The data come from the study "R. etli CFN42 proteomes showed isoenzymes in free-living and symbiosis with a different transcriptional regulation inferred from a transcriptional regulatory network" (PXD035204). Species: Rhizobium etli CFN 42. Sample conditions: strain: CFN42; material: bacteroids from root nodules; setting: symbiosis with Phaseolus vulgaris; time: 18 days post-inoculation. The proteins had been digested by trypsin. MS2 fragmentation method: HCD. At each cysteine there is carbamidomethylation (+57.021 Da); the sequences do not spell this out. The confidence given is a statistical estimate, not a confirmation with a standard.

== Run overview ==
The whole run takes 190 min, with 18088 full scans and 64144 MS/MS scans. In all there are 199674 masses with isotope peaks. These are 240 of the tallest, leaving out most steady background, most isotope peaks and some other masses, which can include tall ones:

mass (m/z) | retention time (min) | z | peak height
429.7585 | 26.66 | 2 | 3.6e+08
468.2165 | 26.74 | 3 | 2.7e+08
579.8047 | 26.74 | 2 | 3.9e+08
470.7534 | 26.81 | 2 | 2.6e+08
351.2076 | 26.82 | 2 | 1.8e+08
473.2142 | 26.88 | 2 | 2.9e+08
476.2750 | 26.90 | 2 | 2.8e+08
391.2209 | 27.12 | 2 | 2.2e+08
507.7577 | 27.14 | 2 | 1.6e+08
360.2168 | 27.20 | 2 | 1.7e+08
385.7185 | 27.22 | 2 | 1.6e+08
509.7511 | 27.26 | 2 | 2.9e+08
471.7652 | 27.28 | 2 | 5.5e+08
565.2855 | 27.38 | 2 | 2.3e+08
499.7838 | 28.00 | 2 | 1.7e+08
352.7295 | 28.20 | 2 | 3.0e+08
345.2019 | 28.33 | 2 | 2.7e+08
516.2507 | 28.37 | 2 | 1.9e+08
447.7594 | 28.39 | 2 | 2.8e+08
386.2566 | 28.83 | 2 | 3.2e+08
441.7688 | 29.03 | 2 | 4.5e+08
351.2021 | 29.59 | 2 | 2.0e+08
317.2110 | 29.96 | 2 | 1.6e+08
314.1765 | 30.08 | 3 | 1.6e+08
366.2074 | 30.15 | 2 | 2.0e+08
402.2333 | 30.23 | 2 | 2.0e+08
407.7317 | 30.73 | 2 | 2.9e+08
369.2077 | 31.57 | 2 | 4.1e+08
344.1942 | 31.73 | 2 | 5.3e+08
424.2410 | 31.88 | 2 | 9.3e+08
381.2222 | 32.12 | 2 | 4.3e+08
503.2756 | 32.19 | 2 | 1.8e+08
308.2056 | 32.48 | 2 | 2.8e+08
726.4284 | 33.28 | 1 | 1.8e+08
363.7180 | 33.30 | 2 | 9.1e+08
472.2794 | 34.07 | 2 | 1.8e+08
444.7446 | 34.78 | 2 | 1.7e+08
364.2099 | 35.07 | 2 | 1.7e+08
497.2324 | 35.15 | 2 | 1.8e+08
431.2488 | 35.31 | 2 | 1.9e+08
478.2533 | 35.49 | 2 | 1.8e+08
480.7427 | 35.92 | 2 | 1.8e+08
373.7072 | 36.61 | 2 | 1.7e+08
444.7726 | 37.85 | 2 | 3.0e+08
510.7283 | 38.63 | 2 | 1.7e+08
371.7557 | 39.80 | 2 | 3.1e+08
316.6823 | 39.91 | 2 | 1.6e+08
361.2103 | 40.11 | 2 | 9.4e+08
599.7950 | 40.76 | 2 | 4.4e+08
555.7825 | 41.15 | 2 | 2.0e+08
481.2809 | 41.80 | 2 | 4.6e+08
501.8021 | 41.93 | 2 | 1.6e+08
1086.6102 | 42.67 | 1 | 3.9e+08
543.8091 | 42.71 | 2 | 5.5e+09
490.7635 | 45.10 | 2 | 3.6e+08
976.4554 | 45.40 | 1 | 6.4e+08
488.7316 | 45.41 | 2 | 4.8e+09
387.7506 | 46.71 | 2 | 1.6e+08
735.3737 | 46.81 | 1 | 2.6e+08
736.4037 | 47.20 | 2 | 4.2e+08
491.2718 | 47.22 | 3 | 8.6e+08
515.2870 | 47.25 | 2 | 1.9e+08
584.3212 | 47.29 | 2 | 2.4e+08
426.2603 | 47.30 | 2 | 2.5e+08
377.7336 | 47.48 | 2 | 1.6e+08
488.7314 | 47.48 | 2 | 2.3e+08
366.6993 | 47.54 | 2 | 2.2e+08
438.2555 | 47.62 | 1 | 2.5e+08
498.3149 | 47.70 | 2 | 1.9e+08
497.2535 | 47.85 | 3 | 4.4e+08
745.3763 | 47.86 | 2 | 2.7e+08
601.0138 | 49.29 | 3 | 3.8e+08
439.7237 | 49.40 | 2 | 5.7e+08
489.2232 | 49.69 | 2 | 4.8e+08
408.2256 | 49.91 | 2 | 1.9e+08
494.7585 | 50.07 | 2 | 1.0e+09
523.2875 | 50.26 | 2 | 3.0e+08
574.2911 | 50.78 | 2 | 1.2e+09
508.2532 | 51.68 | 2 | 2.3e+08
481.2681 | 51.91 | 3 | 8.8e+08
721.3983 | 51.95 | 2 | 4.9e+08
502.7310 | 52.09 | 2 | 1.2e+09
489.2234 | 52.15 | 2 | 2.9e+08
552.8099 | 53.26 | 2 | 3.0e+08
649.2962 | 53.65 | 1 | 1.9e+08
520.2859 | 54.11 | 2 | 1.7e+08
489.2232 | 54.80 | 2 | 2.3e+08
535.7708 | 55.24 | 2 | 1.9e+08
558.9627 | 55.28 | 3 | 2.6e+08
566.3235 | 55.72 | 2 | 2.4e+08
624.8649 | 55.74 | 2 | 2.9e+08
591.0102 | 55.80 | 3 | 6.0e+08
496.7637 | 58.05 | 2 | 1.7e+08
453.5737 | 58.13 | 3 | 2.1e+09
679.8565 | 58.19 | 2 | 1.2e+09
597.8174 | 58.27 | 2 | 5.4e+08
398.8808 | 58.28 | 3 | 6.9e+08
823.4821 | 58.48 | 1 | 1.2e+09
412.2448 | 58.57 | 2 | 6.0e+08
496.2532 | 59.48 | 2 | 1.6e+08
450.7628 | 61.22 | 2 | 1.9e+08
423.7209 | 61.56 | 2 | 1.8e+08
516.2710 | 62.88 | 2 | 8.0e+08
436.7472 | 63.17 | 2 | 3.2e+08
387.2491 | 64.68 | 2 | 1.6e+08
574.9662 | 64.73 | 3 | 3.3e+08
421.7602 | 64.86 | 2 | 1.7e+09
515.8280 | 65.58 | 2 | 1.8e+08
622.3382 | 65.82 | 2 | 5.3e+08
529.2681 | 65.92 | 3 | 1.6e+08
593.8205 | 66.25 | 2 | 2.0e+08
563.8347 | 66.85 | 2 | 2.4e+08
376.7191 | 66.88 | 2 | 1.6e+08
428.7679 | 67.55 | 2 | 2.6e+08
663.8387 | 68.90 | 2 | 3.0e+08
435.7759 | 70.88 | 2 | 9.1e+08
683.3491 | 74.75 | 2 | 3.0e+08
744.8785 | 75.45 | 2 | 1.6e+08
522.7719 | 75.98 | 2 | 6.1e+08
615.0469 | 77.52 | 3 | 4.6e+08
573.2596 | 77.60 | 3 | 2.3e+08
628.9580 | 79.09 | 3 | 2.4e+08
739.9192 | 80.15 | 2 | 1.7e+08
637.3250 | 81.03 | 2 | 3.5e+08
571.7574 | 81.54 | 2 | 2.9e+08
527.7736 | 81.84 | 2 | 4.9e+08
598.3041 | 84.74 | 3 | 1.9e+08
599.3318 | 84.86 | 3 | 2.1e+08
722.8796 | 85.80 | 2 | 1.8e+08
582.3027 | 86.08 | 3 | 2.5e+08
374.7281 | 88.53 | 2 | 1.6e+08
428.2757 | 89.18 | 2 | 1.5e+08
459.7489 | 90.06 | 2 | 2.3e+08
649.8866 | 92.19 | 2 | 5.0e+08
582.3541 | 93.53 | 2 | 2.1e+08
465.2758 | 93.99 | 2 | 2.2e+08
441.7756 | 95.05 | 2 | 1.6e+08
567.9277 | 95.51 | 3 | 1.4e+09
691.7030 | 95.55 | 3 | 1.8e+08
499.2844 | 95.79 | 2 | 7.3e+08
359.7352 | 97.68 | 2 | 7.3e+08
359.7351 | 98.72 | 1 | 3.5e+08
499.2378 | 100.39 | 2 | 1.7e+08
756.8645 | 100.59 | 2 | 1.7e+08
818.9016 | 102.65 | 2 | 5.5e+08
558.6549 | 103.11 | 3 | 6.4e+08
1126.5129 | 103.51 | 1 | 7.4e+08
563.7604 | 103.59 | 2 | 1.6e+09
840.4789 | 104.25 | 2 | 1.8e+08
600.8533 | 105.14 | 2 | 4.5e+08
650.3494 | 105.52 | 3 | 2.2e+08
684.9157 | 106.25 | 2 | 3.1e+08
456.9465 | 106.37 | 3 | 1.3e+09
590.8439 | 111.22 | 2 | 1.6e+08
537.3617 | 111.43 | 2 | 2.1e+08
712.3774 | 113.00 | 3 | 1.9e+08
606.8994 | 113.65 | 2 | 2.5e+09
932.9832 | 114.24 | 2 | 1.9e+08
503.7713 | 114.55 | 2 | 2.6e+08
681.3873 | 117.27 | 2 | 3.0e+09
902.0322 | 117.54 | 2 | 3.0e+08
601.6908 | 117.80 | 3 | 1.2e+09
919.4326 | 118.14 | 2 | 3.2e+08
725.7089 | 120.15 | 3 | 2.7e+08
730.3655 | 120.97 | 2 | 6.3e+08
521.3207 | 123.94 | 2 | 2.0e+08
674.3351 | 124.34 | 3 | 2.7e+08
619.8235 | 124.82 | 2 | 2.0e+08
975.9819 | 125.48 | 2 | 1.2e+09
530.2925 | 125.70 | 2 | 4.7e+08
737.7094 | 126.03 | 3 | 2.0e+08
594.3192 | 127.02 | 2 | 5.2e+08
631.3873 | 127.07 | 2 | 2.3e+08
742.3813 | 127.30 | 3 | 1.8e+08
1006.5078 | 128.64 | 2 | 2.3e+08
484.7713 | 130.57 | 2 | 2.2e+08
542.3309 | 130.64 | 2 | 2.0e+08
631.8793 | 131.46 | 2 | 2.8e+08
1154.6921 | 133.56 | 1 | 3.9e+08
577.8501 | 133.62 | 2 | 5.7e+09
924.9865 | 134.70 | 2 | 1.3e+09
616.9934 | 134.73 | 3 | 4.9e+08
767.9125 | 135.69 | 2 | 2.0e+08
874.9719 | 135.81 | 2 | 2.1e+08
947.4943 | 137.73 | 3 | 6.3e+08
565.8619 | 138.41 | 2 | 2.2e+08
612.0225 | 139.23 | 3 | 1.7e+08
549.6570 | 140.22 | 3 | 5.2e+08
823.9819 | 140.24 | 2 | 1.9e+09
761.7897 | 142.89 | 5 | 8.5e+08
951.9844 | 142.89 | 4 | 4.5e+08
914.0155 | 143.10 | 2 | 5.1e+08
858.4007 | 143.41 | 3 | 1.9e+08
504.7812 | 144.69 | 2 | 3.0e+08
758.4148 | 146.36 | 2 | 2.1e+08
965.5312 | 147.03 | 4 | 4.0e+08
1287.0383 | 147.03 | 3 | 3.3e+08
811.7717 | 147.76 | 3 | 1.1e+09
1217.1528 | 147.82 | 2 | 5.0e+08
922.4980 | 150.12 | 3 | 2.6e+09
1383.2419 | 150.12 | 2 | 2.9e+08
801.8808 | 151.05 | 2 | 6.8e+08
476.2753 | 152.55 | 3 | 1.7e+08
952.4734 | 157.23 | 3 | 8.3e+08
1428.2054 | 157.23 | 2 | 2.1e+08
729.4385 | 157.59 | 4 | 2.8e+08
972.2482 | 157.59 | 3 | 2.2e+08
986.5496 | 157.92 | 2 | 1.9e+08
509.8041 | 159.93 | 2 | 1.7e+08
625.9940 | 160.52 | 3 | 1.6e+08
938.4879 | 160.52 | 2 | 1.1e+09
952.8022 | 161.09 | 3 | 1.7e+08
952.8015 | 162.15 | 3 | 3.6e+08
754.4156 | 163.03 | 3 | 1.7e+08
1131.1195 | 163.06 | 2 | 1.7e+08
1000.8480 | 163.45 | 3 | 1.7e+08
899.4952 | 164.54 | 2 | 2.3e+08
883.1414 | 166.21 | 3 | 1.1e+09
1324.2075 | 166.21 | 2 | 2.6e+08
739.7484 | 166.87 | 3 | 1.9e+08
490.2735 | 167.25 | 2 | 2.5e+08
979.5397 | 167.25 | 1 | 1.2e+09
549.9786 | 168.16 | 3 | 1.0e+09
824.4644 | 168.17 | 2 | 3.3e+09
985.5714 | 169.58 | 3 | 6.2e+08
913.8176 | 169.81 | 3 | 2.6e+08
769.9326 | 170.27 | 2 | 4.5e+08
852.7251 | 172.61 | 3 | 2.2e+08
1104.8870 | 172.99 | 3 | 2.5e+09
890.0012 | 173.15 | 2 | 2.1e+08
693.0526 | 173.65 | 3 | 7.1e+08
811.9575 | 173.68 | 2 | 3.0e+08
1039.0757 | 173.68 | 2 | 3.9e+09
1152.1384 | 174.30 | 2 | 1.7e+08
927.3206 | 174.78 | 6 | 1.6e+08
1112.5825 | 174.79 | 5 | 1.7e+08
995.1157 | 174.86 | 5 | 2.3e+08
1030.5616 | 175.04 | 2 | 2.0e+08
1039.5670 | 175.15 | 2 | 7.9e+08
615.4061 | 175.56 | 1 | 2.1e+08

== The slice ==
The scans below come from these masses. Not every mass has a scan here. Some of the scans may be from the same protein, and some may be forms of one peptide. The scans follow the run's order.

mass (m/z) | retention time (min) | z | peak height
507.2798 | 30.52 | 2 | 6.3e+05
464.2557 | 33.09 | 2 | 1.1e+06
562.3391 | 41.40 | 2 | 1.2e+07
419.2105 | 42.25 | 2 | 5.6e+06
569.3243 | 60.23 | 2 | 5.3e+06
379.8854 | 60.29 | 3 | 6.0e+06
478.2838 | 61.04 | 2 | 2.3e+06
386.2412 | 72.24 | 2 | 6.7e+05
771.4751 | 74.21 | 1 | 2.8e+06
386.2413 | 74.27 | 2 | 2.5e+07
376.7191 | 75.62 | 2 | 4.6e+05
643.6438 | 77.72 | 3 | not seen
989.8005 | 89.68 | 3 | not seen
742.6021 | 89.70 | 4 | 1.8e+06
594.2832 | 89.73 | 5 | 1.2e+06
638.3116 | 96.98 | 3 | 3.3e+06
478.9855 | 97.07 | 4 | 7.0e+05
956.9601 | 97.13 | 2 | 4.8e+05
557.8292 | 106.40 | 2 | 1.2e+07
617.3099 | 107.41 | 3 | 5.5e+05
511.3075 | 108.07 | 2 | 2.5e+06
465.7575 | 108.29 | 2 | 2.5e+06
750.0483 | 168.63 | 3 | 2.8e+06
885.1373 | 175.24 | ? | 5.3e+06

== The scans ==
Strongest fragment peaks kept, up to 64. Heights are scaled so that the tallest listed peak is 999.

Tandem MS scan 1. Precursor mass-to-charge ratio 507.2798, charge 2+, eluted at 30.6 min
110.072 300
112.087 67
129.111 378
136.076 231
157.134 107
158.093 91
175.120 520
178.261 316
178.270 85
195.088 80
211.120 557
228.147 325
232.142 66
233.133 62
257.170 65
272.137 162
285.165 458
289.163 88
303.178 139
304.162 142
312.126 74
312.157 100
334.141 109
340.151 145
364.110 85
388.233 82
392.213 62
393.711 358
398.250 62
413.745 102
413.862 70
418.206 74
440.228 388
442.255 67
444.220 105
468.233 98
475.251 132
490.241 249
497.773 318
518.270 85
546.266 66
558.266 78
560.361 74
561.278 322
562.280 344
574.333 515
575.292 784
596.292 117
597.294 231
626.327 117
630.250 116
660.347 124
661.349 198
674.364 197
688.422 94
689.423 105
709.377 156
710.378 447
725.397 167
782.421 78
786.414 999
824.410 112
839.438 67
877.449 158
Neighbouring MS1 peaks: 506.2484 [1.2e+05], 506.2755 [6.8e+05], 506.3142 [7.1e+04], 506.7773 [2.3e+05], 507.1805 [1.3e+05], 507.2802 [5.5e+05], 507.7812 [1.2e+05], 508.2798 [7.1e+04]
Candidate: ARPDSVVGGR, very high, 99%
Protein: Amidophosphoribosyltransferase (purF, P77935)
Interpreted peaks: R-NH3 immonium at 112.087, y1-NH3 at 158.093, y1 at 175.120, b2-NH3 at 211.120, b2 at 228.147, y2 at 232.142, y3-NH3 at 272.137, y3 at 289.163, y4 at 388.233, y8++ at 393.711, b4 at 440.228, y6 at 574.333, b6 at 626.327, b7 at 725.397, b8 at 782.421, y8 at 786.414, b9 at 839.438

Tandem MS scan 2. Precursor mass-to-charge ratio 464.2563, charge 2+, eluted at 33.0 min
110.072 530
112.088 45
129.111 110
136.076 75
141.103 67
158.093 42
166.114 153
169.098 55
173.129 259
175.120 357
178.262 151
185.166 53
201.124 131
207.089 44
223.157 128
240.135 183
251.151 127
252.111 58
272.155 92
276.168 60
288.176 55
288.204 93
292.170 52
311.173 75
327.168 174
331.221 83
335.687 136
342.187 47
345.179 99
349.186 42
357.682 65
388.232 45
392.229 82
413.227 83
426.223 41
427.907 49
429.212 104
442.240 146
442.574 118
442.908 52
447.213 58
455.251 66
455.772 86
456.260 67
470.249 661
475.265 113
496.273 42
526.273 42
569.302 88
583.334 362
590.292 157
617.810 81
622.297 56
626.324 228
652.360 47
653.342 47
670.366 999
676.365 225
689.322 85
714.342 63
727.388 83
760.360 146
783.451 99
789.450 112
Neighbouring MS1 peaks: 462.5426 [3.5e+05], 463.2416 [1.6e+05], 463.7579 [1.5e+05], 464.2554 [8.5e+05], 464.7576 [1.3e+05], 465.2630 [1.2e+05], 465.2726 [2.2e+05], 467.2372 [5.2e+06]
Candidate: GSISIGHTR, very high, 99%
Protein: Amidophosphoribosyltransferase (purF, P77935)
Interpreted peaks: H immonium at 110.072, R-NH3 immonium at 112.088, y1-NH3 at 158.093, int. SI-CO at 173.129, y1 at 175.120, int. SI at 201.124, b3-H2O at 240.135, y2 at 276.168, y5++ at 292.170, b4-H2O at 327.168, y6++ at 335.687, b4 at 345.179, y7++ at 392.229, y3 at 413.227, parent-H2O++ at 455.251, y4 at 470.249, y5 at 583.334, y6-H2O at 652.360, y6-NH3 at 653.342, y6 at 670.366, y7 at 783.451

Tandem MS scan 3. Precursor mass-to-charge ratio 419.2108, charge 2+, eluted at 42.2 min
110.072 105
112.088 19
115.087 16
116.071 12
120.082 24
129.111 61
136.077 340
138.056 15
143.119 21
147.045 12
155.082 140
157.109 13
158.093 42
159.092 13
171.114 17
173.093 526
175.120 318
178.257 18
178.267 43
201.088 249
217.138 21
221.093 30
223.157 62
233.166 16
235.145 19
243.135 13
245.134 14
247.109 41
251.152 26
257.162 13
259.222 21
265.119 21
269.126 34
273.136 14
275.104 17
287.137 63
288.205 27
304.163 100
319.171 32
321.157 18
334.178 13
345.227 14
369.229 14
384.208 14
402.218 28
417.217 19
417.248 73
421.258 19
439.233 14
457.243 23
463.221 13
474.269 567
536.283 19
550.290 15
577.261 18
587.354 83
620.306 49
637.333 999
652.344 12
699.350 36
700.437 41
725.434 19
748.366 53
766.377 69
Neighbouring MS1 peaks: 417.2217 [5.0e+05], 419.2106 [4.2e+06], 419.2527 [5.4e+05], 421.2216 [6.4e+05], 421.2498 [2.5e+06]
Candidate: AEYGIER, very high, 99%
Protein: Hypothetical conserved membrane protein (RHE_CH01840, Q2K953)
Interpreted peaks: R-NH3 immonium at 112.088, Y immonium at 136.077, int. GI-CO at 143.119, y1-H2O at 157.109, y1-NH3 at 158.093, int. GI at 171.114, a2 at 173.093, y1 at 175.120, b2 at 201.088, int. YG at 221.093, int. IE at 243.135, y2-NH3 at 287.137, y2 at 304.163, y5++ at 319.171, int. YGI at 334.178, y3 at 417.248, y4-NH3 at 457.243, int. EYGI at 463.221, y4 at 474.269, y5-NH3 at 620.306, y5 at 637.333, y6-H2O at 748.366, y6 at 766.377

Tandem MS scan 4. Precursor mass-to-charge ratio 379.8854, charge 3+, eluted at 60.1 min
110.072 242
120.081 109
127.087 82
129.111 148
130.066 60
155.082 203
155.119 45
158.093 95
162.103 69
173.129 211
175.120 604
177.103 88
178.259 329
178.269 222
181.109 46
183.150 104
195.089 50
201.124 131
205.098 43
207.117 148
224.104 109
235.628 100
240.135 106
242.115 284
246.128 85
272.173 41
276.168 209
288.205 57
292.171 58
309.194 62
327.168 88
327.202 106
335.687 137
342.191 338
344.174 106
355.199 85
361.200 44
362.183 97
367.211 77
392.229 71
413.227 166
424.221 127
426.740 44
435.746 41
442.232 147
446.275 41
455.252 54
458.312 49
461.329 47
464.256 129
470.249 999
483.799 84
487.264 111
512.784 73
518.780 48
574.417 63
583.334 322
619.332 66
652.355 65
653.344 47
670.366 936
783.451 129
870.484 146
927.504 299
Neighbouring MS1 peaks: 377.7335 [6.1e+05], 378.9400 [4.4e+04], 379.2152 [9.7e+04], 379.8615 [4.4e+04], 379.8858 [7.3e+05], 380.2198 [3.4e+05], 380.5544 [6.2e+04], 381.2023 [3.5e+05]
Relative to scan 2, the neutral mass is about 210.14 Da heavier. Shared peaks include that scan's y3, y4, y5, y5++, y6, y6++, y7 and y7++.
Candidate: LPGSISIGHTR, very high, 99%
Protein: Amidophosphoribosyltransferase (purF, P77935)
Interpreted peaks: H immonium at 110.072, int. PG-CO at 127.087, int. PG at 155.082, y1-NH3 at 158.093, int. SI-CO at 173.129, y1 at 175.120, a2 at 183.150, int. GH at 195.089, int. SI at 201.124, y3++ at 207.117, int. PGS-H2O at 224.104, y4++ at 235.628, int. PGS at 242.115, y2 at 276.168, y5++ at 292.171, a4 at 327.202, y6++ at 335.687, y10+++ at 342.191, b4 at 355.199, y7++ at 392.229, y3 at 413.227, y8-H2O++ at 426.740, y8++ at 435.746, int. PGSIS at 442.232, y9-H2O++ at 455.252, y9++ at 464.256, y4 at 470.249, y10++ at 512.784, y5 at 583.334, y6-H2O at 652.355, y6-NH3 at 653.344, y6 at 670.366, y7 at 783.451, y8 at 870.484, y9 at 927.504

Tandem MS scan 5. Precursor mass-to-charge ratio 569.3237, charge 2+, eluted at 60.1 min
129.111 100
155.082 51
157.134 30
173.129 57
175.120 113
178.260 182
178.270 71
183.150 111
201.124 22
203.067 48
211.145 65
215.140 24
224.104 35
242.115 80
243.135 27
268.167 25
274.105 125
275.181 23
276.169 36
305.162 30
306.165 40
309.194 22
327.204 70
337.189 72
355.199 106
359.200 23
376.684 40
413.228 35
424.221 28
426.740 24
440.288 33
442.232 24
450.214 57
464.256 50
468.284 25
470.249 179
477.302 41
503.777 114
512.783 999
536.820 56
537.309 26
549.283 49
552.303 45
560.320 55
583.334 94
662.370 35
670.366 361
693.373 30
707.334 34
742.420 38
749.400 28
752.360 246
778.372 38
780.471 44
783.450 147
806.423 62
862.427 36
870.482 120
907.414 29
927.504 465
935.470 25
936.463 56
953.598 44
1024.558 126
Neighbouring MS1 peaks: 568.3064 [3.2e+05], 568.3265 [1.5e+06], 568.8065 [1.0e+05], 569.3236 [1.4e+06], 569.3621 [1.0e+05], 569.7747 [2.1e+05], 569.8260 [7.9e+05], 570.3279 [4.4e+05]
The same neutral mass as scan 4, in a different charge state and at about the same time. Recurring here: that scan's y4, y5, y6, y7, y8, y9, y9++ and y10++.
Candidate: LPGSISIGHTR, very high, 99%
Protein: Amidophosphoribosyltransferase (purF, P77935)
Interpreted peaks: int. PG at 155.082, int. SI-CO at 173.129, y1 at 175.120, a2 at 183.150, int. SI at 201.124, b2 at 211.145, int. PGS-H2O at 224.104, int. PGS at 242.115, b3 at 268.167, y2 at 276.169, a4 at 327.204, b4-H2O at 337.189, b4 at 355.199, y3 at 413.228, y8-H2O++ at 426.740, a5 at 440.288, int. PGSIS at 442.232, y9++ at 464.256, b5 at 468.284, y4 at 470.249, y10-H2O++ at 503.777, y10++ at 512.783, b6-H2O at 537.309, parent-H2O++ at 560.320, y5 at 583.334, y6 at 670.366, y7 at 783.450, y8 at 870.482, y9 at 927.504, y10 at 1024.558

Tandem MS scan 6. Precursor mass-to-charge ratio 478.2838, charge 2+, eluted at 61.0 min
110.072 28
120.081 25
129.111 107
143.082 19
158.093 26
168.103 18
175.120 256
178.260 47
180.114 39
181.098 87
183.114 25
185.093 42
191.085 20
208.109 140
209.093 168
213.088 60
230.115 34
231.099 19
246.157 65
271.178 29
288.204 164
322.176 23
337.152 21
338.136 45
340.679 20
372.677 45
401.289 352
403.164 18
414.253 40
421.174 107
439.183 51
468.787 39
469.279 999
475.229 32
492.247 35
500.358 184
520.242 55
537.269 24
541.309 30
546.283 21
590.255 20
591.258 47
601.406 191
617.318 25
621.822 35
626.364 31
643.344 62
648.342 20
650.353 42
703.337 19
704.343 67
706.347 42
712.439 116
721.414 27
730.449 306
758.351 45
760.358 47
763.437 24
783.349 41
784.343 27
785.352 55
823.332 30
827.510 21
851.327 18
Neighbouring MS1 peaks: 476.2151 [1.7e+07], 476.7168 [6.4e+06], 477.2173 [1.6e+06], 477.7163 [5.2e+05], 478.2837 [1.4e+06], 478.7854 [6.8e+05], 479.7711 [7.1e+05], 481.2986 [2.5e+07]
Candidate: QPETVILR, very high, 99%
Protein: Hypothetical conserved membrane protein (RHE_CH01840, Q2K953)
Interpreted peaks: y1-NH3 at 158.093, y1 at 175.120, b2-H2O at 208.109, b2-NH3 at 209.093, int. ET-H2O at 213.088, int. ET at 231.099, y2-NH3 at 271.178, y2 at 288.204, b3-H2O at 337.152, b3-NH3 at 338.136, y3 at 401.289, y7++ at 414.253, b4-NH3 at 439.183, parent-H2O++ at 469.279, y4 at 500.358, b5-H2O at 537.269, y5 at 601.406, b6-H2O at 650.353, y6-H2O at 712.439, y6 at 730.449, b7-H2O at 763.437, y7 at 827.510

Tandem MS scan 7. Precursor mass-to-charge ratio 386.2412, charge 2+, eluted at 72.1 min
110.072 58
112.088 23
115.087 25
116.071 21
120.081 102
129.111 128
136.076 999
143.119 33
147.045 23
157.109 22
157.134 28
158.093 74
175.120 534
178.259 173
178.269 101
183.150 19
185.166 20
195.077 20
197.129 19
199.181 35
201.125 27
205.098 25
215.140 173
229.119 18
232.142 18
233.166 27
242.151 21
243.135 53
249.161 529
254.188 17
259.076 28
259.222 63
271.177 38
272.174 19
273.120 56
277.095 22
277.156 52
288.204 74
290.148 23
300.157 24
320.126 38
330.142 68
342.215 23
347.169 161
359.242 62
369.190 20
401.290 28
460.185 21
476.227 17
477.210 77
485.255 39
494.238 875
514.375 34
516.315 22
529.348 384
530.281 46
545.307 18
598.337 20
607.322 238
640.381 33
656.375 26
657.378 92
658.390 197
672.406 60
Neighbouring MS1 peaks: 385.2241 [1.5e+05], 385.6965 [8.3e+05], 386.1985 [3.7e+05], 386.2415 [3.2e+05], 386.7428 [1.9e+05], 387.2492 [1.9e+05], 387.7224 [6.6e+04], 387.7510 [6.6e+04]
Candidate: LEGIAIR, high, 90%
Protein: Probable N-formylglutamate amidohydrolase protein (RHE_CH03574, Q2K4A6)
Interpreted peaks: R-NH3 immonium at 112.088, y1-H2O at 157.109, y1-NH3 at 158.093, y1 at 175.120, a2 at 215.140, int. GIA at 242.151, b2 at 243.135, y2-NH3 at 271.177, y2 at 288.204, b3 at 300.157, y3-NH3 at 342.215, y3 at 359.242, y5 at 529.348, y6-H2O at 640.381, y6 at 658.390

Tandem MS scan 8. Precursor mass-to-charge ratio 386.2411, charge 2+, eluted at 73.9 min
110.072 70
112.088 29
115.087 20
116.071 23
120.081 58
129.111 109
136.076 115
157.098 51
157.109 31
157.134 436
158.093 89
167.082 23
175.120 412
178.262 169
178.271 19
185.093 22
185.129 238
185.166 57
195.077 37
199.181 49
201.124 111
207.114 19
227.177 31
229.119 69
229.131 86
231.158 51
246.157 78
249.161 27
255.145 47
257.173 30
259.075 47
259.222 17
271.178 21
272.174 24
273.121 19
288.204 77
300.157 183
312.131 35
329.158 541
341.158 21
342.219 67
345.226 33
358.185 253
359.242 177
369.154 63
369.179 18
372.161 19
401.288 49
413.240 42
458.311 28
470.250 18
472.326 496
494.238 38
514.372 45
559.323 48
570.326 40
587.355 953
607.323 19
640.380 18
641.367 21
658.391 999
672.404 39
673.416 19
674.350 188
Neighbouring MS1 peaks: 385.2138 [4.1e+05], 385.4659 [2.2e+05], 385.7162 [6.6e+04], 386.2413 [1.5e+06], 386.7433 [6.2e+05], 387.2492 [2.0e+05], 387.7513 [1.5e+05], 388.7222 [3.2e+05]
Candidate: IADILAR, high, 90%
Protein: Galactosyltransferase protein (pssJ, Q2K5A4)
Interpreted peaks: R-NH3 immonium at 112.088, y1-H2O at 157.109, a2 at 157.134, y1-NH3 at 158.093, y1 at 175.120, b2 at 185.129, int. IL-CO at 199.181, int. DI-CO at 201.124, int. IL at 227.177, int. DI at 229.119, y2-NH3 at 229.131, y2 at 246.157, b3 at 300.157, y3-NH3 at 342.219, y3 at 359.242, b4 at 413.240, y4 at 472.326, y5-NH3 at 570.326, y5 at 587.355, y6-H2O at 640.380, y6-NH3 at 641.367, y6 at 658.391

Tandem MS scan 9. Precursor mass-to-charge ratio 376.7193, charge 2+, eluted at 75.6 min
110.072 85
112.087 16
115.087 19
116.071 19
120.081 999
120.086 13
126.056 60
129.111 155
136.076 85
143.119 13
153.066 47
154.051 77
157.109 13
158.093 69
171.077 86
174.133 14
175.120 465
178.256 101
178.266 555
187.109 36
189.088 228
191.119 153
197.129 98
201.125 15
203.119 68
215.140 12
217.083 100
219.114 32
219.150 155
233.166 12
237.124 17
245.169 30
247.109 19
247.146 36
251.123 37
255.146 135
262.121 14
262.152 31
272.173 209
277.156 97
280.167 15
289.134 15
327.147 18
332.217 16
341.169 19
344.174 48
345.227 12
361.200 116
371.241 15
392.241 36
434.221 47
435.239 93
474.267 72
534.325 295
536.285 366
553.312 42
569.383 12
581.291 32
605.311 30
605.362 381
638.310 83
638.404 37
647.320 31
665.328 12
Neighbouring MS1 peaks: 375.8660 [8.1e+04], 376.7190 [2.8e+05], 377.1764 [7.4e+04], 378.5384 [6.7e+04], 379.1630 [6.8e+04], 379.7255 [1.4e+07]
Candidate: no confident match

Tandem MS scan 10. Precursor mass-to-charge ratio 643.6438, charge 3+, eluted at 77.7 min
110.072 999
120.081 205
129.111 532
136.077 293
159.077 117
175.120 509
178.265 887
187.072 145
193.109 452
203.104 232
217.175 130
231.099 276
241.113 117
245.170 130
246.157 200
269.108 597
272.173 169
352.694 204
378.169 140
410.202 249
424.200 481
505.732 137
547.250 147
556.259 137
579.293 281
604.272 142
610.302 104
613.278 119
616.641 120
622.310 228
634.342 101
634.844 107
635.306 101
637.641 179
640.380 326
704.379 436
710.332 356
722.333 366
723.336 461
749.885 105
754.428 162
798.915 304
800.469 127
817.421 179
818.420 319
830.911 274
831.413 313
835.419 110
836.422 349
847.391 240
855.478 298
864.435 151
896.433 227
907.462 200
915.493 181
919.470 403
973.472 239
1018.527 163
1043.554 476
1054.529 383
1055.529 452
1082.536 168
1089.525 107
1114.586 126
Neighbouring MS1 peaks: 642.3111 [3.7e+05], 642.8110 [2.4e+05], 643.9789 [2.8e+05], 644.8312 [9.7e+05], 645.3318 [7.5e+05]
Candidate: HMGLVGDHYTNPM[Oxidation]TLAR, very high, 99%
Protein: Amidophosphoribosyltransferase (purF, P77935)
Interpreted peaks: H immonium at 110.072, Y immonium at 136.077, y1 at 175.120, a2 at 241.113, y2 at 246.157, b2 at 269.108, y6++ at 352.694, b8++ at 424.200, b9++ at 505.732, b10-H2O++ at 547.250, b10++ at 556.259, b11-H2O++ at 604.272, y10++ at 610.302, b11++ at 613.278, parent-CH4SO+++ at 622.310, parent-H2O+++ at 637.641, y6-CH4SO at 640.380, y6 at 704.379, b7 at 710.332, y7-CH4SO at 754.428, y15-CH4SO++ at 798.915, y7 at 818.420, y15++ at 830.911, y15++ isotope at 831.413, b8 at 847.391, y8-CH4SO at 855.478, y16-CH4SO++ at 864.435, y16++ at 896.433, y8 at 919.470, y9 at 1082.536

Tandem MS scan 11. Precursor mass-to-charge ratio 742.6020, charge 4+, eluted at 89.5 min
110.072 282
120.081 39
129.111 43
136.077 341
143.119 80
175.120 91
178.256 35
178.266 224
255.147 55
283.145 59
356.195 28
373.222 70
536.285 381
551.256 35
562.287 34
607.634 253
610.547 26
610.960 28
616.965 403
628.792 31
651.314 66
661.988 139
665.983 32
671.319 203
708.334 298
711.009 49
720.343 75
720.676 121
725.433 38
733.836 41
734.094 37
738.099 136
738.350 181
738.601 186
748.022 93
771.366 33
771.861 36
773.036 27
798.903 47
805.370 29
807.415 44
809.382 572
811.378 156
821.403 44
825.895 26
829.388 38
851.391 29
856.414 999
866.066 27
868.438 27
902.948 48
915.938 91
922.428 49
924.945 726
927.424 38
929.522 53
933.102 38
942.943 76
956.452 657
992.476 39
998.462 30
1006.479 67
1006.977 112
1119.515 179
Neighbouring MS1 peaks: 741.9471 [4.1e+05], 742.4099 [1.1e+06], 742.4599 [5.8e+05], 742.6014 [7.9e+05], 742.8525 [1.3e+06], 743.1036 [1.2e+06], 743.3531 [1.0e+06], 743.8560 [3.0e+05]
Candidate: AVGGEDRNPARPQFTDHYFTGDYPTR, high, 90%
Protein: Amidophosphoribosyltransferase (purF, P77935)
Interpreted peaks: H immonium at 110.072, F immonium at 120.081, Y immonium at 136.077, a2 at 143.119, y1 at 175.120, y3-NH3 at 356.195, y3 at 373.222, y4 at 536.285, y9-H2O++ at 551.256, b11++ at 562.287, b17+++ at 616.965, y10++ at 628.792, y5 at 651.314, b18+++ at 671.319, y6 at 708.334, b19+++ at 720.343, b19+++ isotope at 720.676, parent-H2O++++ at 738.099, parent-NH3++++ at 738.350, parent-NH3++++ isotope at 738.601, b21+++ at 773.036, b15++ at 798.903, y7 at 809.382, b22+++ at 811.378, b16++ at 856.414, b17-H2O++ at 915.938, b17++ at 924.945, y24+++ at 933.102, y8 at 956.452, b18++ at 1006.479, b18++ isotope at 1006.977, y9 at 1119.515

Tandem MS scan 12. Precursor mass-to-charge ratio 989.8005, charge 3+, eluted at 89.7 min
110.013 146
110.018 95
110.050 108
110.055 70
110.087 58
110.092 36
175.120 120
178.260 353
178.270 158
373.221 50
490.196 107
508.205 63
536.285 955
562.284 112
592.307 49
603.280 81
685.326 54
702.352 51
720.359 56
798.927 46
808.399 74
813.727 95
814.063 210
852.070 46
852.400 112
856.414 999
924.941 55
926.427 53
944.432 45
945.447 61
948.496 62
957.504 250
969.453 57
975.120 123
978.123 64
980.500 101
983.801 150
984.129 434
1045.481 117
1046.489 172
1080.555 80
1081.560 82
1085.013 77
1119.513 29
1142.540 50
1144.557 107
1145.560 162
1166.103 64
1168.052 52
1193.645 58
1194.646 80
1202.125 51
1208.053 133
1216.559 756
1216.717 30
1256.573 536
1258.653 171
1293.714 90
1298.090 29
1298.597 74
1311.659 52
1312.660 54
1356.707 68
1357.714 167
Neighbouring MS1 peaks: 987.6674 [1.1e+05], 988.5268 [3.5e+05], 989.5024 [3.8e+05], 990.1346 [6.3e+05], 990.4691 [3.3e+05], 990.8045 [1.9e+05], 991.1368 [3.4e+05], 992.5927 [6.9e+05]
Same neutral mass as scan 11, at another charge and at about the same time. Recurring here: that scan's b11++, b16++, b17++, y1, y3, y4 and y9.
Candidate: AVGGEDRNPARPQFTDHYFTGDYPTR, high, 90%
Protein: Amidophosphoribosyltransferase (purF, P77935)
Interpreted peaks: y1 at 175.120, y3 at 373.221, y4 at 536.285, b11++ at 562.284, b7 at 685.326, b16++ at 856.414, b17++ at 924.941, parent-H2O+++ at 983.801, parent-NH3+++ at 984.129, y18++ at 1085.013, y9 at 1119.513, b22-NH3++ at 1208.053, b22++ at 1216.559, y10 at 1256.573, b23++ at 1298.090, b23++ isotope at 1298.597
Further peaks fit a co-eluting peptide: ENYTIVIVTHSM[Oxidation]QQAAR (2+), giving b4 at 508.205, b6 at 720.359, y9 at 1045.481, y10 at 1144.557, y12 at 1356.707

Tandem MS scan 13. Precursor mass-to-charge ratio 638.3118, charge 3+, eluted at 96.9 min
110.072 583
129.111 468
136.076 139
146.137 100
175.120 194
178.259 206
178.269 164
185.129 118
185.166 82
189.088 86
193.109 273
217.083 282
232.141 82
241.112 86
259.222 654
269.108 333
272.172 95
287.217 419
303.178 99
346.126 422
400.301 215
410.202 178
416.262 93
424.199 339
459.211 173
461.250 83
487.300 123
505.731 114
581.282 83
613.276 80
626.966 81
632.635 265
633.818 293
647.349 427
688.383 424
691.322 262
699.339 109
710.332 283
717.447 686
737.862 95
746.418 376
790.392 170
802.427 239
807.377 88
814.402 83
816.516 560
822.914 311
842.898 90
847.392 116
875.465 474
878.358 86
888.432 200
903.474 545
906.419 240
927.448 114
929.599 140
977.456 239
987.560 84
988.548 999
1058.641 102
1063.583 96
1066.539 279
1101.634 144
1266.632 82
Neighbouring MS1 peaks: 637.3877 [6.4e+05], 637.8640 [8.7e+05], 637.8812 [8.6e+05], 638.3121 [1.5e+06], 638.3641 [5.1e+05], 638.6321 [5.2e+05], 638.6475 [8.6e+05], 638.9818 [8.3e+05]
Against scan 10, the neutral mass is about 16.00 Da lighter. Shared peaks include that scan's b2, b7, b8, b8++, b9++, b11++ and y1. Shifted by that mass, divided by the ion's charge: that scan's y6 to 688.383, y7 to 802.427, y8 to 903.474, y9 to 1066.539, y15++ to 822.914.
Candidate: HMGLVGDHYTNPMTLAR, very high, 99%
Protein: Amidophosphoribosyltransferase (purF, P77935)
Interpreted peaks: H immonium at 110.072, Y immonium at 136.076, y1 at 175.120, a2 at 241.112, b2 at 269.108, b8++ at 424.199, b9++ at 505.731, b11++ at 613.276, parent-NH3+++ at 632.635, y6 at 688.383, b7 at 710.332, y13++ at 737.862, y7 at 802.427, y15-NH3++ at 814.402, y15++ at 822.914, b8 at 847.392, y16++ at 888.432, y8 at 903.474, y9 at 1066.539

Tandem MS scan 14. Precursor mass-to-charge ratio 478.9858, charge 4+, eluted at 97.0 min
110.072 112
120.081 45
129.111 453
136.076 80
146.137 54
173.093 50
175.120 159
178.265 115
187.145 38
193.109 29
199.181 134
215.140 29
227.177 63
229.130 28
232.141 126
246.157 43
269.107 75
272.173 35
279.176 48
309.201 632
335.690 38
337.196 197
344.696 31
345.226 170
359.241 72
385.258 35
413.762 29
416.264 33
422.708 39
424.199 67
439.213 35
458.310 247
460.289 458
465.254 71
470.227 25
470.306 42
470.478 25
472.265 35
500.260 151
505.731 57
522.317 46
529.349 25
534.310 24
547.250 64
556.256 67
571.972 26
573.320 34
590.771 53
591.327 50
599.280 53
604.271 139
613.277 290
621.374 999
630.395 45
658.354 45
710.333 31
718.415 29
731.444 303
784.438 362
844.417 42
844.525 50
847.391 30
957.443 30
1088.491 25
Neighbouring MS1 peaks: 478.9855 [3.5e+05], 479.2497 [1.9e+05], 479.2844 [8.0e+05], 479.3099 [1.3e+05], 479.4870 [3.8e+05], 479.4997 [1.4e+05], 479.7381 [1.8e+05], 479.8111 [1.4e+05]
The same neutral mass as scan 13, in a different charge state and at about the same time. Shared peaks include scan 13's b2, b7, b8, b8++, b9++, b11++ and y1.
Candidate: HMGLVGDHYTNPMTLAR, very high, 99%
Protein: Amidophosphoribosyltransferase (purF, P77935)
Interpreted peaks: H immonium at 110.072, Y immonium at 136.076, y1 at 175.120, y2-NH3 at 229.130, y2 at 246.157, b2 at 269.107, y6-H2O++ at 335.690, y6++ at 344.696, y3 at 359.241, b8++ at 424.199, b4 at 439.213, y4 at 460.289, b9++ at 505.731, b10-H2O++ at 547.250, b10++ at 556.256, y5-H2O at 573.320, y5 at 591.327, b11-H2O++ at 604.271, b11++ at 613.277, b7 at 710.333, b8 at 847.391

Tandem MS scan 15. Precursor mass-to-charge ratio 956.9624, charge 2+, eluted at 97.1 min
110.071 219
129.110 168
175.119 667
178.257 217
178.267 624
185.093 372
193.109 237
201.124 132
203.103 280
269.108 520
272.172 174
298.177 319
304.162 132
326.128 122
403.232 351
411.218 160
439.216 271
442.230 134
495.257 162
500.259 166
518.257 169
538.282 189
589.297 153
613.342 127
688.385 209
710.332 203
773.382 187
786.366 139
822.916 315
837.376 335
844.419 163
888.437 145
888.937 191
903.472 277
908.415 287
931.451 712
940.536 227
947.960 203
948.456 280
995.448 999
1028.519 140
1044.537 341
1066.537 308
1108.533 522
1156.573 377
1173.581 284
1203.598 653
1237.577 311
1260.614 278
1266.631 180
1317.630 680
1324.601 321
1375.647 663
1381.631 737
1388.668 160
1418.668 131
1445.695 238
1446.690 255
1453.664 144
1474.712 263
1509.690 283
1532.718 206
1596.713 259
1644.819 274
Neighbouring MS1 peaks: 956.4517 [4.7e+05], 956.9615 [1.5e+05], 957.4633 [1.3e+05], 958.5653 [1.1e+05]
Same neutral mass as scan 13, at another charge and at about the same time. The peaks in common include scan 13's b2, b7, y1, y6, y8, y9, y15++ and y16++.
Candidate: HMGLVGDHYTNPMTLAR, very high, 99%
Protein: Amidophosphoribosyltransferase (purF, P77935)
Interpreted peaks: H immonium at 110.071, y1 at 175.119, b2 at 269.108, b3 at 326.128, a4 at 411.218, b4 at 439.216, b5 at 538.282, y6 at 688.385, b7 at 710.332, y15++ at 822.916, y16++ at 888.437, y16++ isotope at 888.937, y8 at 903.472, parent-H2O++ at 947.960, parent-NH3++ at 948.456, y9 at 1066.537, y10 at 1203.598, y12 at 1375.647, y13 at 1474.712, y15 at 1644.819
Further peaks fit a co-eluting peptide: TTLSGAGSEISATM[Oxidation]ADVER (2+), giving b2 at 203.103, y2 at 304.162, y3 at 403.232, y4 at 518.257, y5 at 589.297, y7 at 837.376, y8 at 908.415, y9 at 995.448, y10 at 1108.533, y11 at 1237.577, y12 at 1324.601, y13 at 1381.631, y15 at 1509.690, y16 at 1596.713

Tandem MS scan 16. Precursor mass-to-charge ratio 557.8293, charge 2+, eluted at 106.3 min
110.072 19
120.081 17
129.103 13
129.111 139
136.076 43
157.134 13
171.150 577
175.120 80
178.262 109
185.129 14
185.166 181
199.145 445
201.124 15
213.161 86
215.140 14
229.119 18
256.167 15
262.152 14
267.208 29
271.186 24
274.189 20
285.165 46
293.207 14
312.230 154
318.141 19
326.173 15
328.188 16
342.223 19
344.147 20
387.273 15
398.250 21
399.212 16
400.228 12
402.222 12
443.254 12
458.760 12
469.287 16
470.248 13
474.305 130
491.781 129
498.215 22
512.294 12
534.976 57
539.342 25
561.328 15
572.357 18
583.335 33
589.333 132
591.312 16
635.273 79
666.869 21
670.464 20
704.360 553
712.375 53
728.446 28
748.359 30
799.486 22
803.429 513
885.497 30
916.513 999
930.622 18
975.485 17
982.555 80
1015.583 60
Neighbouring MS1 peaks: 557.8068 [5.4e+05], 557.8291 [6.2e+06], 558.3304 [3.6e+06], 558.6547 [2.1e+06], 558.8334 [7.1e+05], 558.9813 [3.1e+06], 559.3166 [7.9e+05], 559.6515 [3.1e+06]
Candidate: VVLVDDSIVR, very high, 99%
Protein: Amidophosphoribosyltransferase (purF, P77935)
Interpreted peaks: a2 at 171.150, y1 at 175.120, int. VL-CO at 185.166, b2 at 199.145, int. SI at 201.124, int. VL at 213.161, y2 at 274.189, b3 at 312.230, int. LVD at 328.188, y3 at 387.273, y7++ at 402.222, y8++ at 458.760, y4 at 474.305, y5 at 589.333, y6 at 704.360, y7 at 803.429, y8 at 916.513, y9 at 1015.583

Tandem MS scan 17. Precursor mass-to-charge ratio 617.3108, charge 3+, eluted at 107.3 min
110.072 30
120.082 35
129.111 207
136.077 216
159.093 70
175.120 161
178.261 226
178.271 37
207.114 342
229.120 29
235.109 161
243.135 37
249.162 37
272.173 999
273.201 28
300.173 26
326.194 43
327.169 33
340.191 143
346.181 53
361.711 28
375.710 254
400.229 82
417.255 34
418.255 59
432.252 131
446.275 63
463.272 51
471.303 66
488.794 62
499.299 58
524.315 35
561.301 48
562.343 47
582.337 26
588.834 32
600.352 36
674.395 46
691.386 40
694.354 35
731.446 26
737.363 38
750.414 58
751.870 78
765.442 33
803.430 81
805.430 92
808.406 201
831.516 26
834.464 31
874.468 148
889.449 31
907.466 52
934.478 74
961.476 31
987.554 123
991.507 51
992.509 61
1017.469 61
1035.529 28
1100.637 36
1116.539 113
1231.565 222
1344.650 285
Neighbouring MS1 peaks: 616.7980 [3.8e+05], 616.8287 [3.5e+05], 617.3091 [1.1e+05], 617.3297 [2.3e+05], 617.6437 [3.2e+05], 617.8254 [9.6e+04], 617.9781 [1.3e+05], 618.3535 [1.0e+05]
Candidate: AYLDVNREPYELDPR, high, 85%
Protein: Probable N-formylglutamate amidohydrolase protein (RHE_CH03574, Q2K4A6)
Interpreted peaks: Y immonium at 136.077, y1 at 175.120, a2 at 207.114, b2 at 235.109, y2 at 272.173, y11++ at 694.354, y12++ at 751.870, y13++ at 808.406, y7 at 889.449, b8 at 961.476

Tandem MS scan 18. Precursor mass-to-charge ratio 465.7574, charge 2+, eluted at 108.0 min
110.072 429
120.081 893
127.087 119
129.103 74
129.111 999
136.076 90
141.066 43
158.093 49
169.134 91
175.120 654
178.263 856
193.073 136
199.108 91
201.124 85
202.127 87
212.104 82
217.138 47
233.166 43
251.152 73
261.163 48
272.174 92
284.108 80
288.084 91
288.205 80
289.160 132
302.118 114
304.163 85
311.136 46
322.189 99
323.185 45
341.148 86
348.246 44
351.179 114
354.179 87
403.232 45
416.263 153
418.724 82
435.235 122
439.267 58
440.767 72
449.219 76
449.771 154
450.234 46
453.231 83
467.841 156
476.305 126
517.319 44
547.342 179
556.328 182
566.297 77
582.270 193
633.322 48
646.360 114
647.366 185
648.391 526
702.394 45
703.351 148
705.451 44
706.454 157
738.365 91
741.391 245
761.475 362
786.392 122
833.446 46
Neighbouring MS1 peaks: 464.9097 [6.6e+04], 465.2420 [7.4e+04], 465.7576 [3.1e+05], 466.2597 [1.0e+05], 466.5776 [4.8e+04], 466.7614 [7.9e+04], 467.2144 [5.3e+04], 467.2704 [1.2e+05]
Candidate: EVWLVER, low, 50%
Protein: Uncharacterized protein (NXC12_PD00083, A0AAN1BLE4), if the peptide is right
Interpreted peaks: y1-NH3 at 158.093, y1 at 175.120, a2 at 201.124, y2 at 304.163, y3 at 403.232, y5 at 702.394

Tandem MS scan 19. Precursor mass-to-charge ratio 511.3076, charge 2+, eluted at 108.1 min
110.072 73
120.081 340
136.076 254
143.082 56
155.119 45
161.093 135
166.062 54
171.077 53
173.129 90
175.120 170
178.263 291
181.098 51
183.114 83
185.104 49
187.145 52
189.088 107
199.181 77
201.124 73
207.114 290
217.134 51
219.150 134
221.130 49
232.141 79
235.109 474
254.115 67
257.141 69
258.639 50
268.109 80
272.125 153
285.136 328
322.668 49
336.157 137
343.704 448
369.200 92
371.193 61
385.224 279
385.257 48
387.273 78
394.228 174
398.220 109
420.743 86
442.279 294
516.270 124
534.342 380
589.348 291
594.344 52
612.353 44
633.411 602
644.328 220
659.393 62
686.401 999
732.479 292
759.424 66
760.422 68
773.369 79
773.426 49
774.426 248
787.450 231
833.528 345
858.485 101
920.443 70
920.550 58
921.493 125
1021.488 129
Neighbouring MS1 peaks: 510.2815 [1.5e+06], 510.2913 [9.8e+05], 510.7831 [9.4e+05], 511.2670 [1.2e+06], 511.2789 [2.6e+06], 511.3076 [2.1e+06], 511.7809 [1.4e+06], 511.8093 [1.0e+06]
Candidate: TSTVVFLVR, very high, 99%
Protein: Probable sulfate uptake ABC transporter, substrate-binding protein (RHE_PE00259, Q2K0P9)
Interpreted peaks: F immonium at 120.081, a2 at 161.093, b2-H2O at 171.077, y1 at 175.120, b2 at 189.088, b3-H2O at 272.125, b4-H2O at 371.193, y3 at 387.273, y4 at 534.342, y5 at 633.411, y6 at 732.479, y7 at 833.528

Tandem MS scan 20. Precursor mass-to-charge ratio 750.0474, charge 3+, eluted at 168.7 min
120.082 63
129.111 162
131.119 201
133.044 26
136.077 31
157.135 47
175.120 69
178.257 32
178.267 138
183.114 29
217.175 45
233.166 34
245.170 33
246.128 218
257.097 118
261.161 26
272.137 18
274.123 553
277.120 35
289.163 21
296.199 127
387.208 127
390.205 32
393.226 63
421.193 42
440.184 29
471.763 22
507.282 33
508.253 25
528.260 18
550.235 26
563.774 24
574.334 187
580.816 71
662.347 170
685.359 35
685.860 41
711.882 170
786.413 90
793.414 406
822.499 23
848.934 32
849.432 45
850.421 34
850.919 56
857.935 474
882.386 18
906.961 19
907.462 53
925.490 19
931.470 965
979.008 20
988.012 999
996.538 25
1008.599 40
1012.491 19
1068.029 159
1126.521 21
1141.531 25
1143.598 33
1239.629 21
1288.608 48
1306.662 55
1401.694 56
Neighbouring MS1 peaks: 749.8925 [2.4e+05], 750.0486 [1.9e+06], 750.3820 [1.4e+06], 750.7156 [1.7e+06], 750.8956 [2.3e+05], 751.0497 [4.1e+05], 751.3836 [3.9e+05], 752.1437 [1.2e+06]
Against scan 1, the neutral mass is about 1234.58 Da heavier. Shared peaks include that scan's y1, y3, y6 and y8.
Candidate: LCLFEYVYFARPDSVVGGR, very high, 99%
Protein: Amidophosphoribosyltransferase (purF, P77935)
Interpreted peaks: F immonium at 120.082, C(cam) immonium at 133.044, Y immonium at 136.077, y1 at 175.120, int. LF-CO at 233.166, a2 at 246.128, int. LF at 261.161, y3-NH3 at 272.137, b2 at 274.123, int. FE at 277.120, y3 at 289.163, b3 at 387.208, int. LFE at 390.205, int. CLF at 421.193, int. FEY at 440.184, y9++ at 471.763, y10++ at 507.282, int. CLFE at 550.235, y6 at 574.334, y11++ at 580.816, y12++ at 662.347, y13++ at 711.882, y8 at 786.413, y14++ at 793.414, y15-H2O++ at 848.934, y15-H2O++ isotope at 849.432, y15++ at 857.935, y9-NH3 at 925.490, y16++ at 931.470, y17-H2O++ at 979.008, y17++ at 988.012, y18++ at 1068.029, y11-NH3 at 1143.598, b10-H2O at 1288.608, y12-NH3 at 1306.662

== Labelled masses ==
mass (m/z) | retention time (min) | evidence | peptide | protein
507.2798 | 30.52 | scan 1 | ARPDSVVGGR | purF
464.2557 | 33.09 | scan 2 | GSISIGHTR | purF
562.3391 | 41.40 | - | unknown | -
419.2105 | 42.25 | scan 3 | AEYGIER | Hypothetical conserved membrane protein (Q2K953)
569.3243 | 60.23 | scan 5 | LPGSISIGHTR | purF
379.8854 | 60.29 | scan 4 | LPGSISIGHTR | purF
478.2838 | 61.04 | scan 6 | QPETVILR | Hypothetical conserved membrane protein (Q2K953)
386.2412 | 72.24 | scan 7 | LEGIAIR | Probable N-formylglutamate amidohydrolase protein (Q2K4A6)
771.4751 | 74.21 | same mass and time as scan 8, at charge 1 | IADILAR | pssJ
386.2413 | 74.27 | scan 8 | IADILAR | pssJ
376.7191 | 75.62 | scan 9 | unknown | -
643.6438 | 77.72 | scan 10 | HMGLVGDHYTNPM[Oxidation]TLAR | purF
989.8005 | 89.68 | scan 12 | AVGGEDRNPARPQFTDHYFTGDYPTR | purF
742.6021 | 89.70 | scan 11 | AVGGEDRNPARPQFTDHYFTGDYPTR | purF
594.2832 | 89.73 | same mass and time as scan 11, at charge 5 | AVGGEDRNPARPQFTDHYFTGDYPTR | purF
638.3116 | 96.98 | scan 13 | HMGLVGDHYTNPMTLAR | purF
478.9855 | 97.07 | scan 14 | HMGLVGDHYTNPMTLAR | purF
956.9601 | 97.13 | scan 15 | HMGLVGDHYTNPMTLAR | purF
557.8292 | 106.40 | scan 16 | VVLVDDSIVR | purF
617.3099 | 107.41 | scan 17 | AYLDVNREPYELDPR | Probable N-formylglutamate amidohydrolase protein (Q2K4A6)
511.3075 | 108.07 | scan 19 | TSTVVFLVR | Probable sulfate uptake ABC transporter, substrate-binding protein (Q2K0P9)
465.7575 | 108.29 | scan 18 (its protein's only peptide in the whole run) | EVWLVER (uncertain) | Uncharacterized protein (A0AAN1BLE4), if the peptide is right (rests on one peptide)
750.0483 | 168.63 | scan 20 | LCLFEYVYFARPDSVVGGR | purF
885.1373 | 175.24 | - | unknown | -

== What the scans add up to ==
- Scans 1, 2, 4, 5, 10, 11, 12, 13, 14, 15, 16 and 20: 7 peptides of Amidophosphoribosyltransferase (purF, P77935). These scans cover residues 67-94, 261-279, 367-376 and 451-476 of its 496 residues.
- Scans 3 and 6: 2 peptides of Hypothetical conserved membrane protein (RHE_CH01840, Q2K953). These scans cover residues 116-123 and 140-146 of its 196 residues.
- Scans 7 and 17: 2 peptides of Probable N-formylglutamate amidohydrolase protein (RHE_CH03574, Q2K4A6). These scans cover residues 43-49 and 78-92 of its 293 residues.